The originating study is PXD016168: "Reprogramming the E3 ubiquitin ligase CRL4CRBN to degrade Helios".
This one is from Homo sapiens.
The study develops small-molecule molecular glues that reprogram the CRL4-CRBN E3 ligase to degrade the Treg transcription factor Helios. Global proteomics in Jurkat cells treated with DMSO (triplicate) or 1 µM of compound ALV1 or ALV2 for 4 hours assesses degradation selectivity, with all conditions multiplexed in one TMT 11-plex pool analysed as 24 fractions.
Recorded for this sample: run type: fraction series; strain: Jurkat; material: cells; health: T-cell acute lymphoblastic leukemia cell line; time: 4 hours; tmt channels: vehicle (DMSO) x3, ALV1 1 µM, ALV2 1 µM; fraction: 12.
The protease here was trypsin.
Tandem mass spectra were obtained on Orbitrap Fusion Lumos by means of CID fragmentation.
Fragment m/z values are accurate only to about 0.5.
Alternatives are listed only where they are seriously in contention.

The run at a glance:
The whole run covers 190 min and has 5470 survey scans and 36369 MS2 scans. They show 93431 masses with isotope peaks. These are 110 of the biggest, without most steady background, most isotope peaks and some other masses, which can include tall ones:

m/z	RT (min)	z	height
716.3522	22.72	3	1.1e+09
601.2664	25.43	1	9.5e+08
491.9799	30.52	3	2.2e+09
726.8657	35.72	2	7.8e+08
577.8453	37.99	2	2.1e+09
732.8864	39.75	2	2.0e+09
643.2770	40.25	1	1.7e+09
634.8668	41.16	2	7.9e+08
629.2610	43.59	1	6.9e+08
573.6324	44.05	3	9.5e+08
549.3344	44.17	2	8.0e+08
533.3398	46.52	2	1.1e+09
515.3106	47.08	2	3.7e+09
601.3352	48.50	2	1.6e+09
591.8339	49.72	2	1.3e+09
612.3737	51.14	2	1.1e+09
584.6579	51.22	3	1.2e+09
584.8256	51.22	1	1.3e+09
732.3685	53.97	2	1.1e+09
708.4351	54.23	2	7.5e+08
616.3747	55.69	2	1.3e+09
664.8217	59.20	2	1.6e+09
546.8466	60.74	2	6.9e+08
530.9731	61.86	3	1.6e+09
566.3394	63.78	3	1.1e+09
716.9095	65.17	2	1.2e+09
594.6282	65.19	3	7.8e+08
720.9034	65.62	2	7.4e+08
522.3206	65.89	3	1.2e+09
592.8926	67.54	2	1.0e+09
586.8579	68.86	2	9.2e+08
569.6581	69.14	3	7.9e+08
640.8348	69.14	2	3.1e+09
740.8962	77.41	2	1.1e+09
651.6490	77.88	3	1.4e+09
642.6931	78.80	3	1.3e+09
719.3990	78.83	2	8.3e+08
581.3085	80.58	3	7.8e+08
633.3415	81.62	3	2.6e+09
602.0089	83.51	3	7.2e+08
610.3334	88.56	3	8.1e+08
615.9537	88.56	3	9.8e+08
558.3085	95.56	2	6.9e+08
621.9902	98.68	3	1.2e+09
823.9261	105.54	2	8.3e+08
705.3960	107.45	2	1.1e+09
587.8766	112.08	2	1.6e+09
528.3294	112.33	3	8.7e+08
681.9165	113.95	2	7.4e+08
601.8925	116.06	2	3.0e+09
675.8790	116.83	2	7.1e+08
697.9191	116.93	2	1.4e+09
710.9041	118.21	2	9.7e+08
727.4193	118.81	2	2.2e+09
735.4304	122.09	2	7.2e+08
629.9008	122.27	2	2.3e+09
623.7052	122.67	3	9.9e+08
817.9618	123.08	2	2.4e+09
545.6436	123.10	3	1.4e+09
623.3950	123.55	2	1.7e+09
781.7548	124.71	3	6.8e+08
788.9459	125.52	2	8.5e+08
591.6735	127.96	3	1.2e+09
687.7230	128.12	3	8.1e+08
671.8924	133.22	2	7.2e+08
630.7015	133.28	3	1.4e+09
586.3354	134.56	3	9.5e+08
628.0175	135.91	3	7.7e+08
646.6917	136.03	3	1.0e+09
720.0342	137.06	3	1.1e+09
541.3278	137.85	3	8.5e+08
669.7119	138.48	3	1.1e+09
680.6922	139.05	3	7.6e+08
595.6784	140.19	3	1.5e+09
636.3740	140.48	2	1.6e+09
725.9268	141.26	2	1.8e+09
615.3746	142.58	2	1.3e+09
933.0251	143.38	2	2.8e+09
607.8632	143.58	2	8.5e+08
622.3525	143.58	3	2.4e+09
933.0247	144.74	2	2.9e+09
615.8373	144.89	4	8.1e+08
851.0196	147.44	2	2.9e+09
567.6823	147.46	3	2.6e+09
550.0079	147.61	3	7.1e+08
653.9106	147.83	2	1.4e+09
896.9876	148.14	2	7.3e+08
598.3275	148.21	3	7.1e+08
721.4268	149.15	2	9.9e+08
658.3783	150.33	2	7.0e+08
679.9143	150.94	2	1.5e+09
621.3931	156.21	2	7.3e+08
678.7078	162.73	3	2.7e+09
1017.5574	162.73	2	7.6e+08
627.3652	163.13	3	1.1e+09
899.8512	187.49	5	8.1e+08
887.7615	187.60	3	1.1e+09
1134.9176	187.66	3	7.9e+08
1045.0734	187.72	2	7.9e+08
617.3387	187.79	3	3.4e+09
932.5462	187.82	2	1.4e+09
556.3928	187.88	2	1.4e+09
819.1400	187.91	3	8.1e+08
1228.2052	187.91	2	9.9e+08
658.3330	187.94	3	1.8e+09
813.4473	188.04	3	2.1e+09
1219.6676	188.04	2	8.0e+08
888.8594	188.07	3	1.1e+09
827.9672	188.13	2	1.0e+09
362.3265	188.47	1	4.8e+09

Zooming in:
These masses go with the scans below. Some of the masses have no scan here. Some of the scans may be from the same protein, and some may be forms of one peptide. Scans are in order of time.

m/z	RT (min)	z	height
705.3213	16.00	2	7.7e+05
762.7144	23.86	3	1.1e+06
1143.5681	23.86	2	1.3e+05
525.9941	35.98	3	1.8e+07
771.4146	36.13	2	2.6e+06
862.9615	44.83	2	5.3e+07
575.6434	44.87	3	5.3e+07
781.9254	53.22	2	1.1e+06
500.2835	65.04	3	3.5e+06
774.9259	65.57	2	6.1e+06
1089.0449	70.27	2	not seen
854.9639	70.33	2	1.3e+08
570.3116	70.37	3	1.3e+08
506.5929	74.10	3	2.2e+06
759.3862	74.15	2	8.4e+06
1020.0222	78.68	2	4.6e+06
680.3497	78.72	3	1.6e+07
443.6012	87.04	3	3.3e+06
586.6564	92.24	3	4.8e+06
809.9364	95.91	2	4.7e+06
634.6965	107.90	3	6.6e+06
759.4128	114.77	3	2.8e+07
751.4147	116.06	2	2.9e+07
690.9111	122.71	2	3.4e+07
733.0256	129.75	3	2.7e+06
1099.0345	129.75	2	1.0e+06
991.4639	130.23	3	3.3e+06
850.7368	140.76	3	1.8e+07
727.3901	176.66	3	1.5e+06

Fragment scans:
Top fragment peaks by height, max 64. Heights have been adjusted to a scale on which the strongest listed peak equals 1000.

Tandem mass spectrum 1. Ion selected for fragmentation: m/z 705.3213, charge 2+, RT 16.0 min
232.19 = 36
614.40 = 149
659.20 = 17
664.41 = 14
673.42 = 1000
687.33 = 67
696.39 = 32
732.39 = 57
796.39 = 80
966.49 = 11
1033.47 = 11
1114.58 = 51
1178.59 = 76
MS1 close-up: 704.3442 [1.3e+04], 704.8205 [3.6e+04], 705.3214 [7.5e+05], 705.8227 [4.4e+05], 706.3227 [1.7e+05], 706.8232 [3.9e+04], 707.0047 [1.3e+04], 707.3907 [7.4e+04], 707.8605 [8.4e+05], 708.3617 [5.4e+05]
Shortlist:
  [+229.1629]-M[+15.9949]SGC[+57.0215]DLGPDGR - fairly high
From: HLA class I histocompatibility antigen, C alpha chain (HLA-C, P10321)
Assignments:
* 232.19 = y2
* 614.40 = y6
* 696.39 = prec-H2O++
* 796.39 = b5
* 966.49 = b7
* 1033.47 = y10
* 1178.59 = b9

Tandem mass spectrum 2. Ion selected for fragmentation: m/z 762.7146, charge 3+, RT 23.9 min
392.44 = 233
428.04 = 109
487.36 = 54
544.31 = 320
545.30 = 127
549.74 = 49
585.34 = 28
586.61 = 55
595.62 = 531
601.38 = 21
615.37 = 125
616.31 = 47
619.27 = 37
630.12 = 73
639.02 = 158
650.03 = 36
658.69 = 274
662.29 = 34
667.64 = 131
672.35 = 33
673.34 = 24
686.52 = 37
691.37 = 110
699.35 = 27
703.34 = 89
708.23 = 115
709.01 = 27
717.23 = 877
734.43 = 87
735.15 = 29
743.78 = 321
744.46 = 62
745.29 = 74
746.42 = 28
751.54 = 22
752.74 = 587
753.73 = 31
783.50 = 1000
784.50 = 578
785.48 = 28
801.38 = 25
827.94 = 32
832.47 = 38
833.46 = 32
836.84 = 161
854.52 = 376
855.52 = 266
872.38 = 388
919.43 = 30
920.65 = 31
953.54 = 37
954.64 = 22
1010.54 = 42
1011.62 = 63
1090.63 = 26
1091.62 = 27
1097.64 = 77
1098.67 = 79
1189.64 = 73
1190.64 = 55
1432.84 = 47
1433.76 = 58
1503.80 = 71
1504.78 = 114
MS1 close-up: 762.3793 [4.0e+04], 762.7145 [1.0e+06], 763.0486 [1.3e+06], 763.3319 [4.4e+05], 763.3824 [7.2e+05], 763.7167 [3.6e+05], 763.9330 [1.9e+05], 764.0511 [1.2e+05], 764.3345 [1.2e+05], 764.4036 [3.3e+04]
Shortlist:
  [+229.1629]-GAEGGGSSSGNVSGVAPAAPAGGSR - high
From: Protein cramped-like (CRAMP1, Q96RY5)
Assignments:
* 392.44 = y9++
* 428.04 = y10++
* 487.36 = b3
* 544.31 = y6 or b4
* 595.62 = b12++
* 601.38 = b5
* 615.37 = y7
* 616.31 = y7 isotope
* 639.02 = b13++
* 667.64 = b14++
* 686.52 = y8
* 708.23 = b15-H2O++
* 717.23 = b15++
* 745.29 = b7
* 746.42 = b7 isotope
* 752.74 = b16++
* 783.50 = y9
* 784.50 = y9 isotope
* 832.47 = b8
* 836.84 = b18++
* 854.52 = y10
* 855.52 = y10 isotope
* 872.38 = y21++ or b19++
* 919.43 = b9
* 920.65 = b20++
* 953.54 = y11
* 954.64 = y11 isotope
* 1010.54 = y12
* 1090.63 = b11
* 1097.64 = y13
* 1189.64 = b12
* 1190.64 = b12 isotope
* 1432.84 = b15
* 1503.80 = b16

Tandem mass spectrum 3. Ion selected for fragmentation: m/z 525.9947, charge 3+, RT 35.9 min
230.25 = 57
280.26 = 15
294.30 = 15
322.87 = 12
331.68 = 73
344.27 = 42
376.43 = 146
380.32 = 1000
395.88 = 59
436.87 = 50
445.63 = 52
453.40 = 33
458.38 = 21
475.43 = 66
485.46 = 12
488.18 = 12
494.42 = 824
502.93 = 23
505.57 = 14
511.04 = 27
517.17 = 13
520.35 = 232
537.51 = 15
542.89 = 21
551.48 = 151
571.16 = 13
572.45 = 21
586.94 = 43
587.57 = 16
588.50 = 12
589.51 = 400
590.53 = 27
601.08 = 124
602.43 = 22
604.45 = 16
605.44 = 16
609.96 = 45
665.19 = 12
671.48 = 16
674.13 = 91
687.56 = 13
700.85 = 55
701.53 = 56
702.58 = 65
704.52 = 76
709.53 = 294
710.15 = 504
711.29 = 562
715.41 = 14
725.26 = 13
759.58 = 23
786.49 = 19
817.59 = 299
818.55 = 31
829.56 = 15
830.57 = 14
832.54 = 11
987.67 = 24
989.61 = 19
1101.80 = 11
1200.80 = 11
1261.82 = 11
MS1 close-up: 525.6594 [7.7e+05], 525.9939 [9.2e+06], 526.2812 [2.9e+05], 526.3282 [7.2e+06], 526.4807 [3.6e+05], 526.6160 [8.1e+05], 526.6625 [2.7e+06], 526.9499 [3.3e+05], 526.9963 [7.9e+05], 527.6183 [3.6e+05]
Shortlist:
  [+229.1629]-K[+229.1629]GDIDNVK[+229.1629] - high
From: Nucleosome-remodeling factor subunit BPTF (BPTF, Q12830)
Assignments:
* 376.43 = y1
* 380.32 = b3++
* 436.87 = b4++
* 475.43 = y2
* 494.42 = b5++
* 520.35 = prec-H2O+++
* 551.48 = b6++
* 572.45 = y3-NH3
* 589.51 = y3
* 590.53 = y3 isotope
* 601.08 = b7++
* 704.52 = y4
* 759.58 = b3
* 817.59 = y5
* 818.55 = y5 isotope
* 987.67 = b5
* 989.61 = y7
* 1200.80 = b7

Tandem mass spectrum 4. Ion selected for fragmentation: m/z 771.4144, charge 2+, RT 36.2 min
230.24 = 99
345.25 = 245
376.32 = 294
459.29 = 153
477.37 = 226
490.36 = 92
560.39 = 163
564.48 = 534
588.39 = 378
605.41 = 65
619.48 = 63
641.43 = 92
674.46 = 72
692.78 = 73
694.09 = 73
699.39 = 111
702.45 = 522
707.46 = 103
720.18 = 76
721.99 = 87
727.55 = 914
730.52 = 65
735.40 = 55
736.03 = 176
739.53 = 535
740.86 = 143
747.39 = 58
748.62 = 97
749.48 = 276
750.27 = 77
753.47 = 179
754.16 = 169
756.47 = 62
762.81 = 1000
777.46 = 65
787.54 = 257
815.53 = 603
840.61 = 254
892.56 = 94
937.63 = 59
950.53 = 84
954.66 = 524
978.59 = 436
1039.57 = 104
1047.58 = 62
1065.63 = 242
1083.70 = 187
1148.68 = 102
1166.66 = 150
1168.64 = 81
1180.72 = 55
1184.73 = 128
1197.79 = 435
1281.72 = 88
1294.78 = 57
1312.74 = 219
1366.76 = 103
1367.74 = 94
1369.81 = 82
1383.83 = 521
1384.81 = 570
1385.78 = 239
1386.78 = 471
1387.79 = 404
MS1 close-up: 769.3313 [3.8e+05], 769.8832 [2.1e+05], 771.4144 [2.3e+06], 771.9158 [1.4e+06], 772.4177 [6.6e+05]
Shortlist:
  [+229.1629]-DNENIYSTK[+229.1629] - high
From: Ral GTPase-activating protein subunit alpha-2 (RALGAPA2, Q2PPJ7)
Assignments:
* 345.25 = b1
* 376.32 = y1
* 459.29 = b2
* 477.37 = y2
* 560.39 = a3
* 564.48 = y3
* 588.39 = b3
* 674.46 = a4
* 702.45 = b4
* 727.55 = y4
* 762.81 = prec-H2O++
* 787.54 = a5
* 815.53 = b5
* 840.61 = y5
* 937.63 = y6-NH3
* 954.66 = y6
* 978.59 = b6
* 1047.58 = b7-H2O
* 1065.63 = b7
* 1083.70 = y7
* 1148.68 = b8-H2O
* 1166.66 = b8
* 1180.72 = y8-NH3
* 1197.79 = y8

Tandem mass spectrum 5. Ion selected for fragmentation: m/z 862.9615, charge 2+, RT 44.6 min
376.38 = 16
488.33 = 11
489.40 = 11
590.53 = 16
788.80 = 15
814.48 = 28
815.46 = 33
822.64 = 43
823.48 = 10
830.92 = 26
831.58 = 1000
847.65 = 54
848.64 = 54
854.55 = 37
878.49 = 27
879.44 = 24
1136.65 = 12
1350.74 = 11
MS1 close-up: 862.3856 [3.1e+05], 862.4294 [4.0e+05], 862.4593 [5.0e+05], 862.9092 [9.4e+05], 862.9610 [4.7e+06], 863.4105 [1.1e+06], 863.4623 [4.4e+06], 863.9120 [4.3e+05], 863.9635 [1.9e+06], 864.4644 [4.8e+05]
Shortlist:
  [+229.1629]-EEQM[+15.9949]DGTVTLK[+229.1629] - fairly high
From: DNA damage-binding protein 1 (DDB1, Q16531)
Assignments:
* 376.38 = y1
* 488.33 = b2
* 489.40 = y2
* 590.53 = y3
* 847.65 = y6
* 878.49 = b5

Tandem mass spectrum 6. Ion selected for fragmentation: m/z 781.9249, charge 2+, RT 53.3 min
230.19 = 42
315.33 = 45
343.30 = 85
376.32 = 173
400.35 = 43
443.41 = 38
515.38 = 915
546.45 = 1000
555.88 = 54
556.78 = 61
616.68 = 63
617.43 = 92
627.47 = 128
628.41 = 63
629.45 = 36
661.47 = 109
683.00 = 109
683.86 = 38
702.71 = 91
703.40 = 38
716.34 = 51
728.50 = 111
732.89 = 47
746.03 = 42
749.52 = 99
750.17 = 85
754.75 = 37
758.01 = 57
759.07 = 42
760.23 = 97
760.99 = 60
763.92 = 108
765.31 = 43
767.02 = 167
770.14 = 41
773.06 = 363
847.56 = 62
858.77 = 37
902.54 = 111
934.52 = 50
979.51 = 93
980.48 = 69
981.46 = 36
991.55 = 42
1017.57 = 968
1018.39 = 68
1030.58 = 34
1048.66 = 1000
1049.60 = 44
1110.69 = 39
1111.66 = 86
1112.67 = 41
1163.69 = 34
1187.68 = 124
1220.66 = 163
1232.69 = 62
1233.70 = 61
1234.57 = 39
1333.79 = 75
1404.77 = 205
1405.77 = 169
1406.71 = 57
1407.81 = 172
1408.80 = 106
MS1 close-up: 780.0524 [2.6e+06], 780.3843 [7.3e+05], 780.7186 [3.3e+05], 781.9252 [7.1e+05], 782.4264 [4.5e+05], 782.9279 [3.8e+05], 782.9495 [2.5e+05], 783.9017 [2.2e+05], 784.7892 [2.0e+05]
Shortlist:
  [+229.1629]-LGDGGSGEDGLK[+229.1629] - high
From: Protein cramped-like (CRAMP1, Q96RY5)
Assignments:
* 315.33 = a1
* 343.30 = b1
* 376.32 = y1
* 400.35 = b2
* 515.38 = b3
* 546.45 = y3
* 629.45 = b5
* 661.47 = y4
* 716.34 = b6
* 773.06 = prec-H2O++
* 847.56 = y6
* 902.54 = b8
* 934.52 = y7
* 991.55 = y8
* 1017.57 = b9
* 1018.39 = b9 isotope
* 1030.58 = y9-H2O
* 1048.66 = y9
* 1049.60 = y9 isotope
* 1163.69 = y10
* 1187.68 = b11
* 1220.66 = y11

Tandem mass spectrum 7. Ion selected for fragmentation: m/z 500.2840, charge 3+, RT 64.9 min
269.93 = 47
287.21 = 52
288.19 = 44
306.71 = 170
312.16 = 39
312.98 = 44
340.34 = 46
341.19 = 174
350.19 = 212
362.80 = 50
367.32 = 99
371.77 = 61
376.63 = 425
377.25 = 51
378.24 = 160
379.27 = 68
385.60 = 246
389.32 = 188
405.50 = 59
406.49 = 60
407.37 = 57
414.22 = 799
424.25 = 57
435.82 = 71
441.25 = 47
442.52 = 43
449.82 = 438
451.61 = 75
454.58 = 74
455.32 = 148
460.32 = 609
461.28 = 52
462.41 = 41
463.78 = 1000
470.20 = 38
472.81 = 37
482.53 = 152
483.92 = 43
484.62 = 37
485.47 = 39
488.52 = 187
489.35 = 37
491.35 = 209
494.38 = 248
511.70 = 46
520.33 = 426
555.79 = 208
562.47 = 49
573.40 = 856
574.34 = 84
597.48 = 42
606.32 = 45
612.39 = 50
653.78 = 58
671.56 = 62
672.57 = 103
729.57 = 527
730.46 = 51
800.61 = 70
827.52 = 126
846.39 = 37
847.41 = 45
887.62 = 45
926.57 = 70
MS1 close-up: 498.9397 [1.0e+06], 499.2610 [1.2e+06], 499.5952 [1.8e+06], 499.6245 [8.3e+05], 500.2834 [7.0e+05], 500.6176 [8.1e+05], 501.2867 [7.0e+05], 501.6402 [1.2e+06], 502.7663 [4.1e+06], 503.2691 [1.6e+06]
Shortlist:
  [+229.1629]-HMNSAGVLATLR - high
From: 3'(2'),5'-bisphosphate nucleotidase 1 (BPNT1, O95861)
Assignments:
* 306.71 = b3++
* 350.19 = b4++
* 367.32 = b1
* 389.32 = y3
* 414.22 = b6++
* 460.32 = y4
* 461.28 = y4 isotope
* 463.78 = b7++
* 494.38 = prec-H2O+++
* 520.33 = b8++
* 555.79 = b9++
* 573.40 = y5
* 574.34 = y5 isotope
* 612.39 = b3
* 672.57 = y6
* 729.57 = y7
* 730.46 = y7 isotope
* 800.61 = y8
* 827.52 = b6
* 887.62 = y9
* 926.57 = b7

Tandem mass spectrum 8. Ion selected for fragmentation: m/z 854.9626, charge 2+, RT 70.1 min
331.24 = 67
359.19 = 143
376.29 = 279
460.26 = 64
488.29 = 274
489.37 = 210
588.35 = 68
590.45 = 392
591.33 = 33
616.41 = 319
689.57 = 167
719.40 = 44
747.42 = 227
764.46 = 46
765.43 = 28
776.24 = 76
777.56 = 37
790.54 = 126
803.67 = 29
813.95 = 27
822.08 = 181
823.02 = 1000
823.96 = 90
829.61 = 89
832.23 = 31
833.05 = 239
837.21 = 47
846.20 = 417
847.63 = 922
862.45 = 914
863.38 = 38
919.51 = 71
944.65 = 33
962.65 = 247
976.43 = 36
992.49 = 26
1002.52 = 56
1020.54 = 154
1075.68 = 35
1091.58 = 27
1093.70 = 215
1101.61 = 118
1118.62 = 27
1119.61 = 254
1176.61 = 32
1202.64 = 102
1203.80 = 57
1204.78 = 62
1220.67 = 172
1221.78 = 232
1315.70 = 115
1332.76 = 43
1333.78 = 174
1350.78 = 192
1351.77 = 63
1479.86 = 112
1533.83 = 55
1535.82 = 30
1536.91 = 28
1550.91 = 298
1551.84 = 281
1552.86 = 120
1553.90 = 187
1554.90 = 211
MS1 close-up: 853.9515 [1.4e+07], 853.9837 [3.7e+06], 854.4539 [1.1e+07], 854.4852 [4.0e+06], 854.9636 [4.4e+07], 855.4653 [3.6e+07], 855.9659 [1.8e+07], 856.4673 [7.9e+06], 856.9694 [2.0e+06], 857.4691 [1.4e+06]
Relative to scan 5, this peptide measures about 16.00 Da lighter. Recurring here: that scan's b2, y1, y3 and y6. Moved by the same mass: scan 5's b5 to 862.45.
Shortlist:
  [+229.1629]-EEQMDGTVTLK[+229.1629] - high
From: DNA damage-binding protein 1 (DDB1, Q16531)
Assignments:
* 331.24 = a1
* 359.19 = b1
* 376.29 = y1
* 460.26 = a2
* 488.29 = b2
* 588.35 = a3
* 590.45 = y3
* 591.33 = y3 isotope
* 616.41 = b3
* 689.57 = y4
* 719.40 = a4
* 747.42 = b4
* 790.54 = y5
* 829.61 = y6-H2O
* 846.20 = prec-H2O++
* 847.63 = y6
* 862.45 = b5
* 863.38 = b5 isotope
* 919.51 = b6
* 944.65 = y7-H2O
* 962.65 = y7
* 992.49 = a7
* 1002.52 = b7-H2O
* 1020.54 = b7
* 1075.68 = y8-H2O
* 1091.58 = a8
* 1093.70 = y8
* 1101.61 = b8-H2O
* 1119.61 = b8
* 1202.64 = b9-H2O
* 1204.78 = y9-NH3
* 1220.67 = b9
* 1221.78 = y9
* 1315.70 = b10-H2O
* 1332.76 = y10-H2O
* 1333.78 = b10
* 1350.78 = y10
* 1351.77 = y10 isotope

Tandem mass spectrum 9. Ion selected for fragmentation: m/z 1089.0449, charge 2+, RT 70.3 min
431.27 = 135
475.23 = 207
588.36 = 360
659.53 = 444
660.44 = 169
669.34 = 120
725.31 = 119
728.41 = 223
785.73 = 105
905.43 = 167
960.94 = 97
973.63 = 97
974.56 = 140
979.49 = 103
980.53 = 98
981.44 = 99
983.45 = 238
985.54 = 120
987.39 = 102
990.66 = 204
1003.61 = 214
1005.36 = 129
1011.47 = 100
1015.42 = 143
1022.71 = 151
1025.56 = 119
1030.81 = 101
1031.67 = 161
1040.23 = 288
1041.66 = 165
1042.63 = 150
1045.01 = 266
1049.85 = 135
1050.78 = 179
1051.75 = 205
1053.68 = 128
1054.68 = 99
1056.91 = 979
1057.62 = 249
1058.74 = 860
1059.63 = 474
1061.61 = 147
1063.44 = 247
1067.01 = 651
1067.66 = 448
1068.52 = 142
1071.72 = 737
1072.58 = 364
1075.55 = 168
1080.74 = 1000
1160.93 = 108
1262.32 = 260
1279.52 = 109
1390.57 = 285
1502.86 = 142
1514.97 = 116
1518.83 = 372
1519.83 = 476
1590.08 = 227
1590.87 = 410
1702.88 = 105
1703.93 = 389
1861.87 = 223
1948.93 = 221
Shortlist: no reliable match

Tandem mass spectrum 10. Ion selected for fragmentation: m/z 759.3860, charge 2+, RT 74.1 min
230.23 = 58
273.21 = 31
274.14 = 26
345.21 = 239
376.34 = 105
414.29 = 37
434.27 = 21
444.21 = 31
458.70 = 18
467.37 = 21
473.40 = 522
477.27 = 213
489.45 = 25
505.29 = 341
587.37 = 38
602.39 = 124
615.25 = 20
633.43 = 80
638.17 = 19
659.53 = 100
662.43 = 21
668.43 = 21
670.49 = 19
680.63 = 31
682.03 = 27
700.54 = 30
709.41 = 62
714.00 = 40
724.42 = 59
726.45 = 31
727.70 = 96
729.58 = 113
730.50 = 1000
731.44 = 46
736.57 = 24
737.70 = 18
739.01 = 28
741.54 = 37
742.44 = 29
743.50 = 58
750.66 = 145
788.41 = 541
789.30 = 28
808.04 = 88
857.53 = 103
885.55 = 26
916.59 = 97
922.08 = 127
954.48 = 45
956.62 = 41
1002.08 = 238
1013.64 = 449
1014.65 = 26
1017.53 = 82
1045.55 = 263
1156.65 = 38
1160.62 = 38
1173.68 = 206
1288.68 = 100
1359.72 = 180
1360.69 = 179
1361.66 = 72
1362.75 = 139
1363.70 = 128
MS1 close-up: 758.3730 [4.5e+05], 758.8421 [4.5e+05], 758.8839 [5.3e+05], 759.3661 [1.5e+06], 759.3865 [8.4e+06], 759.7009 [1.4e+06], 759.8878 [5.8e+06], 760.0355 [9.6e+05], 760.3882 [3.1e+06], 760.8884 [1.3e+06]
Shortlist:
  [+229.1629]-DC[+57.0215]PWPC[+57.0215]PK[+229.1629] - high
From: NF-X1-type zinc finger protein NFXL1 (NFXL1, Q6ZNB6)
Assignments:
* 345.21 = b1
* 376.34 = y1
* 473.40 = y2
* 477.27 = a2
* 505.29 = b2
* 587.37 = y7++
* 602.39 = b3
* 633.43 = y3
* 730.50 = y4
* 731.44 = y4 isotope
* 750.66 = prec-H2O++
* 788.41 = b4
* 789.30 = b4 isotope
* 857.53 = a5
* 885.55 = b5
* 916.59 = y5
* 1013.64 = y6
* 1014.65 = y6 isotope
* 1017.53 = a6
* 1045.55 = b6
* 1156.65 = y7-NH3
* 1173.68 = y7

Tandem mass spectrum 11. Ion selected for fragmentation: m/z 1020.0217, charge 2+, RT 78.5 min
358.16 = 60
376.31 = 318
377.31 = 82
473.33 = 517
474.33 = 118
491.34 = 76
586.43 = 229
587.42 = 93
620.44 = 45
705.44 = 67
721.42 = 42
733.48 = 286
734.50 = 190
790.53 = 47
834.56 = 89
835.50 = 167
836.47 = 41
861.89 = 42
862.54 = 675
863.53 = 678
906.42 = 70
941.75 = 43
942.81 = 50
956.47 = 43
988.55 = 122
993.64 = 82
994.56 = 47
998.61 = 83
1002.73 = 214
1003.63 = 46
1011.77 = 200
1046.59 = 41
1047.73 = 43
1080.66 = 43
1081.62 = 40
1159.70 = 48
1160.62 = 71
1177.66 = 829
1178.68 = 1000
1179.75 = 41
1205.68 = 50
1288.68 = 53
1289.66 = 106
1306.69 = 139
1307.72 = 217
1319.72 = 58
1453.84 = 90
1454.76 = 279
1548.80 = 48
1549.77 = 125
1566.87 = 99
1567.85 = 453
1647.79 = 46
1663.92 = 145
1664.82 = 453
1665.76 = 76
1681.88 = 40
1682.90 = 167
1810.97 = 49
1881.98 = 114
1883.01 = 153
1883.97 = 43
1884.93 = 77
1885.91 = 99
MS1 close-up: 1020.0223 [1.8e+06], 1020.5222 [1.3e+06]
Shortlist:
  [+229.1629]-QDLFEPSSANTEDK[+229.1629] - high
From: Serine/threonine-protein phosphatase 6 regulatory subunit 3 (PPP6R3, Q5H9R7)
Assignments:
* 358.16 = b1
* 376.31 = y1
* 377.31 = y1 isotope
* 473.33 = b2
* 491.34 = y2
* 586.43 = b3
* 587.42 = b3 isotope
* 620.44 = y3
* 705.44 = a4
* 721.42 = y4
* 733.48 = b4
* 834.56 = a5
* 835.50 = y5
* 836.47 = y5 isotope
* 862.54 = b5
* 906.42 = y6
* 993.64 = y7
* 994.56 = y7 isotope
* 1046.59 = b7
* 1080.66 = y8
* 1159.70 = y9-H2O
* 1160.62 = y9-NH3
* 1177.66 = y9
* 1288.68 = y10-H2O
* 1289.66 = y10-NH3
* 1306.69 = y10
* 1453.84 = y11
* 1549.77 = y12-NH3
* 1566.87 = y12
* 1663.92 = b13
* 1664.82 = y13-NH3
* 1665.76 = y13-NH3 isotope
* 1681.88 = y13

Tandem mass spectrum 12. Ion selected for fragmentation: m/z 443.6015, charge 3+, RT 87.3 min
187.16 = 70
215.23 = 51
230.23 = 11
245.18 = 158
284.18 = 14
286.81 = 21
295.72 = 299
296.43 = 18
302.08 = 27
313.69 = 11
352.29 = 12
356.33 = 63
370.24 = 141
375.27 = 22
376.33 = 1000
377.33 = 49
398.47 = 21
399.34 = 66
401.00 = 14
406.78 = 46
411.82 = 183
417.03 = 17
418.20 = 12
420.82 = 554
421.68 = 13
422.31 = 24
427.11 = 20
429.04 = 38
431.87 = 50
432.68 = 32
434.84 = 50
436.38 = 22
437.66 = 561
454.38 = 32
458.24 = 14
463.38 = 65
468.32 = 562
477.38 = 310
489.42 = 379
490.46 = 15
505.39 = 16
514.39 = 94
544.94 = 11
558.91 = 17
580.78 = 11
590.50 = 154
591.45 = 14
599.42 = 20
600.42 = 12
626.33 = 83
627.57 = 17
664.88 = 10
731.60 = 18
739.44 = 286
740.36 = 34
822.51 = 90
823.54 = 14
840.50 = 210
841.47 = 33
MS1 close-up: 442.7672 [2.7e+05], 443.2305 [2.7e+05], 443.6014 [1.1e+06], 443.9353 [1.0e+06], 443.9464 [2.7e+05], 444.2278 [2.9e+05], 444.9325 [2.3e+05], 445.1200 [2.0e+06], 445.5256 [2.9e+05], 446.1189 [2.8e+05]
Shortlist:
  DWRPAITIK[+229.1629] - high
From: SUMO-conjugating enzyme UBC9 (UBE2I, P63279)
Assignments:
* 245.18 = y2++
* 295.72 = y3++
* 302.08 = b2
* 370.24 = b6++
* 376.33 = y1
* 377.33 = y1 isotope
* 411.82 = b7-H2O++
* 420.82 = b7++
* 436.38 = y6++
* 437.66 = prec-H2O+++
* 468.32 = b8-H2O++
* 477.38 = b8++
* 489.42 = y2
* 490.46 = y2 isotope
* 514.39 = y7++
* 590.50 = y3
* 591.45 = y3 isotope
* 626.33 = b5
* 739.44 = b6
* 740.36 = b6 isotope
* 822.51 = b7-H2O
* 823.54 = b7-H2O isotope
* 840.50 = b7
* 841.47 = b7 isotope

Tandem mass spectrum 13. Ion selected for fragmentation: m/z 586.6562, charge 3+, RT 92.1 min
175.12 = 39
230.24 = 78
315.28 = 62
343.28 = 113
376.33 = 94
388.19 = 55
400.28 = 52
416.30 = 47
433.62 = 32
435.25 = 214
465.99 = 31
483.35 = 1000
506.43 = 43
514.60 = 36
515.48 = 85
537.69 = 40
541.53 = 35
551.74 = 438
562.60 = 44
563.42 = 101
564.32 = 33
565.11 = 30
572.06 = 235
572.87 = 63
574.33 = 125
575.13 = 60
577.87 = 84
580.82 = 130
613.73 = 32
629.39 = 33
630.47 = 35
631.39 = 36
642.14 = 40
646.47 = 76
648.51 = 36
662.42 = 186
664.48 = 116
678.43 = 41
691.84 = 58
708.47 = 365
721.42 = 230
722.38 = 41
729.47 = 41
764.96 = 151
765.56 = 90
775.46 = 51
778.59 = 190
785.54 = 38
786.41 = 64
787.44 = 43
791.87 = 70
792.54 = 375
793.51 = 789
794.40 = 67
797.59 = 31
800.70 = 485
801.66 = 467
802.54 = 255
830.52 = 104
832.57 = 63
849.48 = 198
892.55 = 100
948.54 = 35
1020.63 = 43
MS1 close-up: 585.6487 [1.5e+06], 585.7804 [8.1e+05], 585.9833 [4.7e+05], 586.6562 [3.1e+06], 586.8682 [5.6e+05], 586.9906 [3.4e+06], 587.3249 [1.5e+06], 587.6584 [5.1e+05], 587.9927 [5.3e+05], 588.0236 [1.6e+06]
Shortlist:
  [+229.1629]-IGYTEVQFRPYR - high
From: Zinc finger TRAF-type-containing protein 1 (ZFTRAF1, P0DTL6)
Assignments:
* 175.12 = y1
* 315.28 = a1
* 343.28 = b1
* 400.28 = b2
* 435.25 = y3
* 483.35 = y7++
* 563.42 = b3
* 564.32 = b3 isotope
* 574.33 = y4-NH3
* 575.13 = y4-NH3 isotope
* 580.82 = prec-H2O+++
* 646.47 = b4-H2O
* 662.42 = b9++
* 664.48 = b4
* 708.47 = y11++
* 721.42 = y5-NH3
* 722.38 = y5-NH3 isotope
* 765.56 = a5
* 775.46 = b5-H2O
* 792.54 = b11++
* 793.51 = b5
* 794.40 = b5 isotope
* 849.48 = y6-NH3
* 892.55 = b6
* 948.54 = y7-NH3
* 1020.63 = b7

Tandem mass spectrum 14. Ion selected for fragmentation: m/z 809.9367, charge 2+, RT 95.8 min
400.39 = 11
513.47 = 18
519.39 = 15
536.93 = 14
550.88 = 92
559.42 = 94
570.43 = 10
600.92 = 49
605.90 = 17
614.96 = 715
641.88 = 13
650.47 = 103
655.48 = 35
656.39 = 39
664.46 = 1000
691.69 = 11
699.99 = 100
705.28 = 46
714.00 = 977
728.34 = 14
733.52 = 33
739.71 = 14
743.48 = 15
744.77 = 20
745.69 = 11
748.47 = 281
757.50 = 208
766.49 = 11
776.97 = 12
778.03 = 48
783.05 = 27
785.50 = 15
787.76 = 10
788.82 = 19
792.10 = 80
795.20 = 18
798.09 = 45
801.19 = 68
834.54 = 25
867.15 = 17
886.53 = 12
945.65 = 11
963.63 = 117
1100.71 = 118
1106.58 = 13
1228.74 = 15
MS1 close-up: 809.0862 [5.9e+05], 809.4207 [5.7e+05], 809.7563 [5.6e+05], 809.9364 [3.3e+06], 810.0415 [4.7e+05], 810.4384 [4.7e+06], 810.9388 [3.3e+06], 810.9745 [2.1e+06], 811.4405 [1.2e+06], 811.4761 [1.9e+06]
Shortlist:
  [+229.1629]-GILGYTEHQVVSS - high
From: Glyceraldehyde-3-phosphate dehydrogenase (GAPDH, P04406)
Assignments:
* 550.88 = b8++
* 614.96 = b9++
* 656.39 = y6
* 664.46 = b10++
* 714.00 = b11++
* 733.52 = b5
* 748.47 = b12-H2O++
* 757.50 = b12++
* 801.19 = prec-H2O++
* 834.54 = b6
* 963.63 = b7
* 1100.71 = b8
* 1228.74 = b9

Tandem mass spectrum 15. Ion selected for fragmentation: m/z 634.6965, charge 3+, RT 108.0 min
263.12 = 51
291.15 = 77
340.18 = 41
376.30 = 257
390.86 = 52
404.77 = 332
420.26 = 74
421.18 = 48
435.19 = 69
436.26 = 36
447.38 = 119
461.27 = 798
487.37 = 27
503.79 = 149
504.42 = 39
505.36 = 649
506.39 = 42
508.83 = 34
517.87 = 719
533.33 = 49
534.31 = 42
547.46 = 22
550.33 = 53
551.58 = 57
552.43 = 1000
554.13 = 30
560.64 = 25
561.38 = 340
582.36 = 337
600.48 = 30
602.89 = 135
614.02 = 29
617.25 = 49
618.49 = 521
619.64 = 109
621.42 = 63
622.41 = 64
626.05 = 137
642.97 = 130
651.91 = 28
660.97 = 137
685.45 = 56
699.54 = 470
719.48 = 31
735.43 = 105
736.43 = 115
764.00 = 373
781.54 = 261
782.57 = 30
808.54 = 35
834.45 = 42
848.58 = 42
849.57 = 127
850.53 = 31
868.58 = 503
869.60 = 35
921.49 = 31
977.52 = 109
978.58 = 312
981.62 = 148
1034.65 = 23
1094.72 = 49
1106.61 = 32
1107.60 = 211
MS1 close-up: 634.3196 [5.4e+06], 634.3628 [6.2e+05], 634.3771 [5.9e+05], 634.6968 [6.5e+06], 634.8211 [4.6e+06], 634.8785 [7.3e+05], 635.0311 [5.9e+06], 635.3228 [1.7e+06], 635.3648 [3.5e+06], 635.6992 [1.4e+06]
Shortlist:
  [+229.1629]-QSHPEIISYLEK[+229.1629] - high
From: LETM1 domain-containing protein 1 (LETMD1, Q6P1Q0)
Assignments:
* 340.18 = b4++
* 376.30 = y1
* 404.77 = b5++
* 461.27 = b6++
* 487.37 = y2-H2O
* 505.36 = y2
* 506.39 = y2 isotope
* 517.87 = b7++
* 552.43 = b8-H2O++
* 561.38 = b8++
* 582.36 = b3
* 600.48 = y3-H2O
* 618.49 = y3
* 619.64 = y3 isotope
* 642.97 = b9++
* 660.97 = y9++
* 699.54 = b10++
* 764.00 = b11++
* 781.54 = y4
* 782.57 = y4 isotope
* 808.54 = b5
* 868.58 = y5
* 869.60 = y5 isotope
* 921.49 = b6
* 981.62 = y6
* 1034.65 = b7
* 1094.72 = y7

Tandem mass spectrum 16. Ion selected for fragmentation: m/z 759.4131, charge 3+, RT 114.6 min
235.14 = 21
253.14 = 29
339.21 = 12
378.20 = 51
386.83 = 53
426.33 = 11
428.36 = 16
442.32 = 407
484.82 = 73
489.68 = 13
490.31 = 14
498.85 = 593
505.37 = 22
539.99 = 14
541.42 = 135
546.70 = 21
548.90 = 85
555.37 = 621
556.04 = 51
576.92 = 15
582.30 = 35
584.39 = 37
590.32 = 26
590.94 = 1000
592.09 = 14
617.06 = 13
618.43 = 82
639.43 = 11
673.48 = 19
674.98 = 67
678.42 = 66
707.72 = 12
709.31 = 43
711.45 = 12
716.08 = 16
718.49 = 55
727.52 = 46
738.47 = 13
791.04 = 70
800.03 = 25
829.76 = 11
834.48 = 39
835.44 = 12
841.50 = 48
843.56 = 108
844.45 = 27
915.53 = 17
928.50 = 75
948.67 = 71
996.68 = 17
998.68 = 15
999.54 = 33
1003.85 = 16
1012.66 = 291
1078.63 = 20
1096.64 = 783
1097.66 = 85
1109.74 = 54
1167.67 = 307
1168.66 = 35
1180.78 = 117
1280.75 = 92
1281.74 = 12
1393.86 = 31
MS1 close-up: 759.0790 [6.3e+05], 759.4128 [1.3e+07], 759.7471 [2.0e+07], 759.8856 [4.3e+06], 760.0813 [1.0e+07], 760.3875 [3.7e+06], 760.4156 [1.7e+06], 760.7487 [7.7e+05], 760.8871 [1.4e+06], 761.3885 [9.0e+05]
Shortlist:
  [+229.1629]-TSSIHQLIAPASYSPIQPH - high
From: Polyhomeotic-like protein 3 (PHC3, Q8NDX5)
Assignments:
* 235.14 = y2-H2O
* 253.14 = y2
* 378.20 = b5++
* 442.32 = b6++
* 498.85 = b7++
* 505.37 = b3
* 548.90 = y10++
* 555.37 = b8++
* 584.39 = y11++
* 590.94 = b9++
* 618.43 = b4
* 674.98 = b11++
* 678.42 = y6
* 718.49 = b12++
* 727.52 = a5
* 791.04 = b13-H2O++
* 800.03 = b13++
* 834.48 = b14-H2O++
* 841.50 = y7
* 843.56 = b14++
* 928.50 = y8
* 948.67 = b16++
* 996.68 = b7
* 999.54 = y9
* 1012.66 = b17++
* 1078.63 = y10-H2O
* 1096.64 = y10
* 1097.66 = y10 isotope
* 1109.74 = b8
* 1167.67 = y11
* 1168.66 = y11 isotope
* 1180.78 = b9
* 1280.75 = y12
* 1281.74 = y12 isotope
* 1393.86 = y13

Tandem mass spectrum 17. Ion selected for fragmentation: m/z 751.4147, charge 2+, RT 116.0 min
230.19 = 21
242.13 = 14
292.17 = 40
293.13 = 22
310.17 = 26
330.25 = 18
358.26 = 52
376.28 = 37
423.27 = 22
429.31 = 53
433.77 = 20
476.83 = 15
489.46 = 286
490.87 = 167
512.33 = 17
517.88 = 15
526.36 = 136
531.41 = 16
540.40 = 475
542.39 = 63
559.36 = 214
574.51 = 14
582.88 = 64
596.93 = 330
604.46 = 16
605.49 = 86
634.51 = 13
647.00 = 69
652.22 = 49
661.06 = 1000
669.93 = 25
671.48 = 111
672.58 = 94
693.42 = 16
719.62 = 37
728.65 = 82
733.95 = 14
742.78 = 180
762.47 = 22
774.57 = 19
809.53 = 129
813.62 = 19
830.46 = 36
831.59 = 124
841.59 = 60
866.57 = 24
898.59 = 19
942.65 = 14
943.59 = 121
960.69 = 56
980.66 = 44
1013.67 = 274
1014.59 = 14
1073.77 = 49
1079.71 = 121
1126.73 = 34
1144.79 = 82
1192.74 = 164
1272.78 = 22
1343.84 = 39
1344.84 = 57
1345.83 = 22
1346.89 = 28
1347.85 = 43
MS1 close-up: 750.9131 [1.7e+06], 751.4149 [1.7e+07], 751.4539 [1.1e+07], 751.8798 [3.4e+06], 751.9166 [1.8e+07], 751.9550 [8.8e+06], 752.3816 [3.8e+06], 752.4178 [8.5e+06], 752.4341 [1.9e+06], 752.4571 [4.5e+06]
Shortlist:
  [+229.1629]-LTDIHGNVLQY - high
From: 3'(2'),5'-bisphosphate nucleotidase 1 (BPNT1, O95861)
Assignments:
* 292.17 = y2-H2O
* 310.17 = y2
* 423.27 = y3
* 433.77 = b6++
* 490.87 = b7++
* 531.41 = a3
* 540.40 = b8++
* 542.39 = b3-NH3
* 559.36 = b3
* 596.93 = b9++
* 661.06 = b10++
* 742.78 = prec-H2O++
* 809.53 = b5
* 830.46 = y7
* 866.57 = b6
* 943.59 = y8
* 980.66 = b7
* 1079.71 = b8
* 1192.74 = b9

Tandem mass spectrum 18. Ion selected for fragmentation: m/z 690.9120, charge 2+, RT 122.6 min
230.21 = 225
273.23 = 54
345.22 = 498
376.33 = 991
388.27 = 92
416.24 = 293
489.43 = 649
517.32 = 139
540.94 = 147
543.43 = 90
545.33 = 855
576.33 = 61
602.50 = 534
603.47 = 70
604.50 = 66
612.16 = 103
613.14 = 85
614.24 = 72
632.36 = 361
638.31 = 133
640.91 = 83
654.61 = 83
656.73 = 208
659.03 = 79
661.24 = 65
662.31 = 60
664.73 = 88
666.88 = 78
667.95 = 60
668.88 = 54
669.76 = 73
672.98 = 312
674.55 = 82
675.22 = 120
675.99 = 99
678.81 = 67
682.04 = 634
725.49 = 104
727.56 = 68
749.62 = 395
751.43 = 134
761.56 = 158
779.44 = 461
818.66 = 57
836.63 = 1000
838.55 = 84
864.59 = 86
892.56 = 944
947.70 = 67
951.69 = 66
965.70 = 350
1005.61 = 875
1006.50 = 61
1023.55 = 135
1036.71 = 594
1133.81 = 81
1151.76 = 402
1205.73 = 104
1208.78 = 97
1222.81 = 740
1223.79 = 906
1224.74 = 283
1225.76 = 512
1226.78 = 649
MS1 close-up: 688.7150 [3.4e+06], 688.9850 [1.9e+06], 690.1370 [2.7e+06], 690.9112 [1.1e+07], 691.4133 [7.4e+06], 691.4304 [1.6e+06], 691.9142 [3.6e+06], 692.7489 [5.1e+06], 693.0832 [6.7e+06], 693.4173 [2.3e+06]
Shortlist:
  [+229.1629]-DAESFLLK[+229.1629] - high
From: M-phase inducer phosphatase 2 (CDC25B, P30305)
Assignments:
* 345.22 = b1
* 376.33 = y1
* 388.27 = a2
* 416.24 = b2
* 489.43 = y2
* 517.32 = a3
* 545.33 = b3
* 602.50 = y3
* 603.47 = y3 isotope
* 632.36 = b4
* 682.04 = prec-H2O++
* 749.62 = y4
* 751.43 = a5
* 779.44 = b5
* 818.66 = y5-H2O
* 836.63 = y5
* 892.56 = b6
* 947.70 = y6-H2O
* 965.70 = y6
* 1005.61 = b7
* 1006.50 = b7 isotope
* 1036.71 = y7

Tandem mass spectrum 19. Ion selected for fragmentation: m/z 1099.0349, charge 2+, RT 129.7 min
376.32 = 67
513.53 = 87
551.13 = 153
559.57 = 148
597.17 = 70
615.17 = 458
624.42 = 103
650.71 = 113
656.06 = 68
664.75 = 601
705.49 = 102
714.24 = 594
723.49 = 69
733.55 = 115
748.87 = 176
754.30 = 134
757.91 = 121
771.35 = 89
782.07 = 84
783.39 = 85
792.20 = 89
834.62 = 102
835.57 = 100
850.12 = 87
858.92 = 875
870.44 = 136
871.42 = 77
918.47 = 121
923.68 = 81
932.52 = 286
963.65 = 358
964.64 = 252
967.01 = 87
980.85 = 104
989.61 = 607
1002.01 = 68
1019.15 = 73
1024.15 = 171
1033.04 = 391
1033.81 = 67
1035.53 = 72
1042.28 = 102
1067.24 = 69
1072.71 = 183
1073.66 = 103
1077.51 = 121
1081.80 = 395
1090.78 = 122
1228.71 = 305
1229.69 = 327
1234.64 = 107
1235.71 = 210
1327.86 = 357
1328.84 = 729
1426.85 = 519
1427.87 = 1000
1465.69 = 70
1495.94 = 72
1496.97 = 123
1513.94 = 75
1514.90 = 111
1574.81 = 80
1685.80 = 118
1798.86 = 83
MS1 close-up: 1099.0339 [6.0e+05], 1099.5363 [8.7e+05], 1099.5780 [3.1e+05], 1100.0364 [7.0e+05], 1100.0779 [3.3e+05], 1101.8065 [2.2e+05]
Compared with scan 14, this peptide measures about 578.20 Da heavier. Recurring here: scan 14's b5, b6, b7, b9, b9++, b10++ and b11++. Moved by the same mass: that scan's y6 to 1234.64 (y11 here).
Shortlist:
  [+229.1629]-GILGYTEHQVVSSDFNSD - high
From: Glyceraldehyde-3-phosphate dehydrogenase (GAPDH, P04406)
Assignments:
* 513.53 = b3
* 597.17 = y5
* 615.17 = b9++
* 664.75 = b10++
* 705.49 = a5
* 714.24 = b11++
* 733.55 = b5
* 754.30 = y7-NH3
* 771.35 = y7
* 834.62 = b6
* 870.44 = y8
* 871.42 = y8 isotope
* 963.65 = b7
* 964.64 = b7 isotope
* 1072.71 = a8
* 1228.71 = b9
* 1234.64 = y11
* 1327.86 = b10
* 1426.85 = b11
* 1495.94 = b12-H2O
* 1496.97 = b12-NH3
* 1513.94 = b12

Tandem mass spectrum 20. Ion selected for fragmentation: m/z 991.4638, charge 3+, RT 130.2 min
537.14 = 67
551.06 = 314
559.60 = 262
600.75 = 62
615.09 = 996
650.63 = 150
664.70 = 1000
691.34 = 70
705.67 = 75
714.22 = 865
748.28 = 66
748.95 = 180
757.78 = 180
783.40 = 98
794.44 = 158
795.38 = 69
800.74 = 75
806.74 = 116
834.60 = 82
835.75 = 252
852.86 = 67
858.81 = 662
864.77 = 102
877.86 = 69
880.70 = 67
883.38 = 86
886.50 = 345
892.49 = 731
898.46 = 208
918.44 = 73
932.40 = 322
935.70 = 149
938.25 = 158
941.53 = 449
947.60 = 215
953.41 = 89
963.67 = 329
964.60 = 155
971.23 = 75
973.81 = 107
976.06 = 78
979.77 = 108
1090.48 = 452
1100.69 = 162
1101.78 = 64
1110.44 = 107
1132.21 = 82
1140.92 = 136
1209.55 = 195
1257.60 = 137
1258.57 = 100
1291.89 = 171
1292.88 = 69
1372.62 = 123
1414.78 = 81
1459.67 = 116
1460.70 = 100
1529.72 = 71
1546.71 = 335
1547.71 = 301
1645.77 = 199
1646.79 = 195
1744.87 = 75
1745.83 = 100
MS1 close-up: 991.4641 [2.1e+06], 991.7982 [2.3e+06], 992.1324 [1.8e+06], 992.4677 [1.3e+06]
Against scan 19, the neutral mass is about 775.31 Da heavier. Shared peaks include that scan's b6, b7, b9++, b10++ and b11++. Shifted by that mass: that scan's y5 to 1372.62 (y12 here), y7 to 1546.71 (y14 here), y8 to 1645.77 (y15 here).
Shortlist:
  [+229.1629]-GILGYTEHQVVSSDFNSDTHSSTFD - high
From: Glyceraldehyde-3-phosphate dehydrogenase (GAPDH, P04406)
Assignments:
* 551.06 = b8++
* 615.09 = b9++
* 664.70 = b10++
* 714.22 = b11++
* 757.78 = b12++
* 794.44 = y7
* 795.38 = y7 isotope
* 806.74 = b20+++
* 834.60 = b6
* 835.75 = b21+++
* 858.81 = b14++ or y23+++
* 898.46 = b23+++
* 932.40 = b15++
* 947.60 = b24+++
* 963.67 = b7
* 964.60 = b7 isotope
* 1090.48 = b18++
* 1100.69 = b8
* 1101.78 = b8 isotope
* 1110.44 = y10
* 1140.92 = b19++
* 1209.55 = b20++
* 1257.60 = y11
* 1258.57 = y11 isotope
* 1372.62 = y12
* 1459.67 = y13
* 1460.70 = y13 isotope
* 1529.72 = y14-NH3
* 1546.71 = y14
* 1547.71 = y14 isotope
* 1645.77 = y15
* 1646.79 = y15 isotope
* 1744.87 = y16
* 1745.83 = y16 isotope

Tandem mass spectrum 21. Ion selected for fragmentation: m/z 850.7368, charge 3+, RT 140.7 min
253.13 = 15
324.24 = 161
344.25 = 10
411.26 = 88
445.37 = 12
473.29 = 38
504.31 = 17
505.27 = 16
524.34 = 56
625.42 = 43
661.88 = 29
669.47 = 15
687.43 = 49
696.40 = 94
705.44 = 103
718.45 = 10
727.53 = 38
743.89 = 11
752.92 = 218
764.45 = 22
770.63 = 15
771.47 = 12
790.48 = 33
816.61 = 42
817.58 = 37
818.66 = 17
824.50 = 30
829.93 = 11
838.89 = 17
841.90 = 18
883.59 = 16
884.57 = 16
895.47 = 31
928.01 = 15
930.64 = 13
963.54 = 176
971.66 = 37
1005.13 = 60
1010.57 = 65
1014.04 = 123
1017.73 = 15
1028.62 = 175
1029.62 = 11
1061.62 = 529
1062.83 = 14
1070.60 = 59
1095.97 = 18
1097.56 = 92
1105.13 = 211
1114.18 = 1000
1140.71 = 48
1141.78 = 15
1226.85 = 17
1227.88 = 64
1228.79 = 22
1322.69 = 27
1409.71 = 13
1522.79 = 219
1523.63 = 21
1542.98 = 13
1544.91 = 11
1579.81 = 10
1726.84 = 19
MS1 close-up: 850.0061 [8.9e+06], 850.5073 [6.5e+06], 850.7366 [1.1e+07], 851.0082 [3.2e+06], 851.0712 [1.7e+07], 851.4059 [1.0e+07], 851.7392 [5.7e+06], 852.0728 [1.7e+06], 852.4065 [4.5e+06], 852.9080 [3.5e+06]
Shortlist:
  [+229.1629]-C[+57.0215]NPYMDSPQSIGFQATISAPH - high
From: Protein-L-isoaspartate(D-aspartate) O-methyltransferase (PCMT1, P22061)
Assignments:
* 324.24 = y3
* 411.26 = y4
* 504.31 = b2
* 524.34 = y5
* 625.42 = y6
* 661.88 = b9++
* 696.40 = y7
* 705.44 = b10++
* 727.53 = y14++
* 752.92 = b11-H2O++
* 764.45 = b4
* 790.48 = b12++
* 824.50 = y8
* 895.47 = b5
* 963.54 = b15++
* 971.66 = y9
* 1005.13 = b16-H2O++
* 1014.04 = b16++
* 1028.62 = y10
* 1029.62 = y10 isotope
* 1061.62 = b17-H2O++
* 1070.60 = b17++
* 1097.56 = b7
* 1105.13 = b18-H2O++
* 1114.18 = b18++
* 1140.71 = b19-H2O++
* 1322.69 = b9
* 1409.71 = b10
* 1522.79 = b11
* 1523.63 = b11 isotope
* 1579.81 = b12
* 1726.84 = b13

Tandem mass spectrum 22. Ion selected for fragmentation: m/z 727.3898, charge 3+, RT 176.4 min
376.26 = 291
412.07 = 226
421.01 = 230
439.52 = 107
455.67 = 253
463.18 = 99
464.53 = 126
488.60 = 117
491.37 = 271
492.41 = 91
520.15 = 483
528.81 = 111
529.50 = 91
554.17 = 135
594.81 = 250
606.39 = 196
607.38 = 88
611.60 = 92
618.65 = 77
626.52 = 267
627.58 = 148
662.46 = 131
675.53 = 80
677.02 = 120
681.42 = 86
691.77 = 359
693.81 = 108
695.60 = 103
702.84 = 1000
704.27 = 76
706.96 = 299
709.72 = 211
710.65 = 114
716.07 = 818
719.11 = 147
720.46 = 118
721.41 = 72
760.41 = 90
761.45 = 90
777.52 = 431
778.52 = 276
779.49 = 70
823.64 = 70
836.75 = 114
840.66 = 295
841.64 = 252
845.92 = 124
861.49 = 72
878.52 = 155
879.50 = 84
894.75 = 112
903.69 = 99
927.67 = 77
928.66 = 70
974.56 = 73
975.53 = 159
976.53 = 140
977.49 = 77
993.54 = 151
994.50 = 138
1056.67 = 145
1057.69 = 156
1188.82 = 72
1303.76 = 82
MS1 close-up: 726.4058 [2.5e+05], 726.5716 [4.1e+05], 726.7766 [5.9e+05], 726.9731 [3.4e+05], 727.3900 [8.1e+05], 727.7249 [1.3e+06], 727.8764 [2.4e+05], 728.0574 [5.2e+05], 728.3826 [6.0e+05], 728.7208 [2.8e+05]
Shortlist:
  [+229.1629]-ILAVTISEMDTGNDDK[+229.1629] - high
From: Short transient receptor potential channel 4-associated protein (TRPC4AP, Q8TEL6)
Assignments:
* 376.26 = y1
* 491.37 = y2
* 492.41 = y2 isotope
* 520.15 = b8-H2O++
* 528.81 = b8++
* 606.39 = y3
* 607.38 = y3 isotope
* 626.52 = b4
* 702.84 = b11++
* 720.46 = y4
* 721.41 = y4 isotope
* 760.41 = y5-NH3
* 777.52 = y5
* 778.52 = y5 isotope
* 823.64 = b6-NH3
* 840.66 = b6
* 861.49 = y6-NH3
* 878.52 = y6
* 879.50 = y6 isotope
* 927.67 = b7
* 975.53 = y7-H2O
* 993.54 = y7
* 1056.67 = b8

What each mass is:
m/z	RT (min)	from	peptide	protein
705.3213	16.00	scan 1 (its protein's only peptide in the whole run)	[+229.1629]-M[+15.9949]SGC[+57.0215]DLGPDGR	HLA-C (rests on one peptide)
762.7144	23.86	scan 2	[+229.1629]-GAEGGGSSSGNVSGVAPAAPAGGSR	CRAMP1
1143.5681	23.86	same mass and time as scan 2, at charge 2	[+229.1629]-GAEGGGSSSGNVSGVAPAAPAGGSR	CRAMP1
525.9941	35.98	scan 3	[+229.1629]-K[+229.1629]GDIDNVK[+229.1629]	BPTF
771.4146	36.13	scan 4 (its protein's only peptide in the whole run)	[+229.1629]-DNENIYSTK[+229.1629]	RALGAPA2 (rests on one peptide)
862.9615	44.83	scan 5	[+229.1629]-EEQM[+15.9949]DGTVTLK[+229.1629]	DDB1
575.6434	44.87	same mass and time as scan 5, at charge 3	[+229.1629]-EEQM[+15.9949]DGTVTLK[+229.1629]	DDB1
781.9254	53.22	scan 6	[+229.1629]-LGDGGSGEDGLK[+229.1629]	CRAMP1
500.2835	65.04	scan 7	[+229.1629]-HMNSAGVLATLR	BPNT1
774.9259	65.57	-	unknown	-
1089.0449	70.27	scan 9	unknown	-
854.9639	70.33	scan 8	[+229.1629]-EEQMDGTVTLK[+229.1629]	DDB1
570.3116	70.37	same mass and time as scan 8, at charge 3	[+229.1629]-EEQMDGTVTLK[+229.1629]	DDB1
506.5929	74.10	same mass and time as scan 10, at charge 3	[+229.1629]-DC[+57.0215]PWPC[+57.0215]PK[+229.1629]	NFXL1
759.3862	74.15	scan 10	[+229.1629]-DC[+57.0215]PWPC[+57.0215]PK[+229.1629]	NFXL1
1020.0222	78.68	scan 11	[+229.1629]-QDLFEPSSANTEDK[+229.1629]	PPP6R3
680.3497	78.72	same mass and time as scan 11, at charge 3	[+229.1629]-QDLFEPSSANTEDK[+229.1629]	PPP6R3
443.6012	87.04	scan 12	DWRPAITIK[+229.1629]	UBE2I
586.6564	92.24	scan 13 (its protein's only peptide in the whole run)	[+229.1629]-IGYTEVQFRPYR	ZFTRAF1 (rests on one peptide)
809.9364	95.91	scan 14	[+229.1629]-GILGYTEHQVVSS	GAPDH
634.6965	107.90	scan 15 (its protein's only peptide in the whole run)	[+229.1629]-QSHPEIISYLEK[+229.1629]	LETMD1 (rests on one peptide)
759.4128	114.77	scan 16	[+229.1629]-TSSIHQLIAPASYSPIQPH	PHC3
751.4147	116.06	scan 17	[+229.1629]-LTDIHGNVLQY	BPNT1
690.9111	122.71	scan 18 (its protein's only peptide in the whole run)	[+229.1629]-DAESFLLK[+229.1629]	CDC25B (rests on one peptide)
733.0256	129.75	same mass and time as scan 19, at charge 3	[+229.1629]-GILGYTEHQVVSSDFNSD	GAPDH
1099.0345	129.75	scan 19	[+229.1629]-GILGYTEHQVVSSDFNSD	GAPDH
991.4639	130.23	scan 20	[+229.1629]-GILGYTEHQVVSSDFNSDTHSSTFD	GAPDH
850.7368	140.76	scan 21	[+229.1629]-C[+57.0215]NPYMDSPQSIGFQATISAPH	PCMT1
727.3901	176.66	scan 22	[+229.1629]-ILAVTISEMDTGNDDK[+229.1629]	TRPC4AP

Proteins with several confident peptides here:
- Scans 2 and 6: 2 peptides of Protein cramped-like (CRAMP1, Q96RY5). These scans cover residues 5-16 and 116-140 of its 1269 residues.
- Scans 7 and 17: 2 peptides of 3'(2'),5'-bisphosphate nucleotidase 1 (BPNT1, O95861). These scans cover residues 262-272 and 278-289 of its 308 residues.
- Scans 14, 19 and 20: 3 peptides of Glyceraldehyde-3-phosphate dehydrogenase (GAPDH, P04406). These scans cover residues 272-296 of its 335 residues.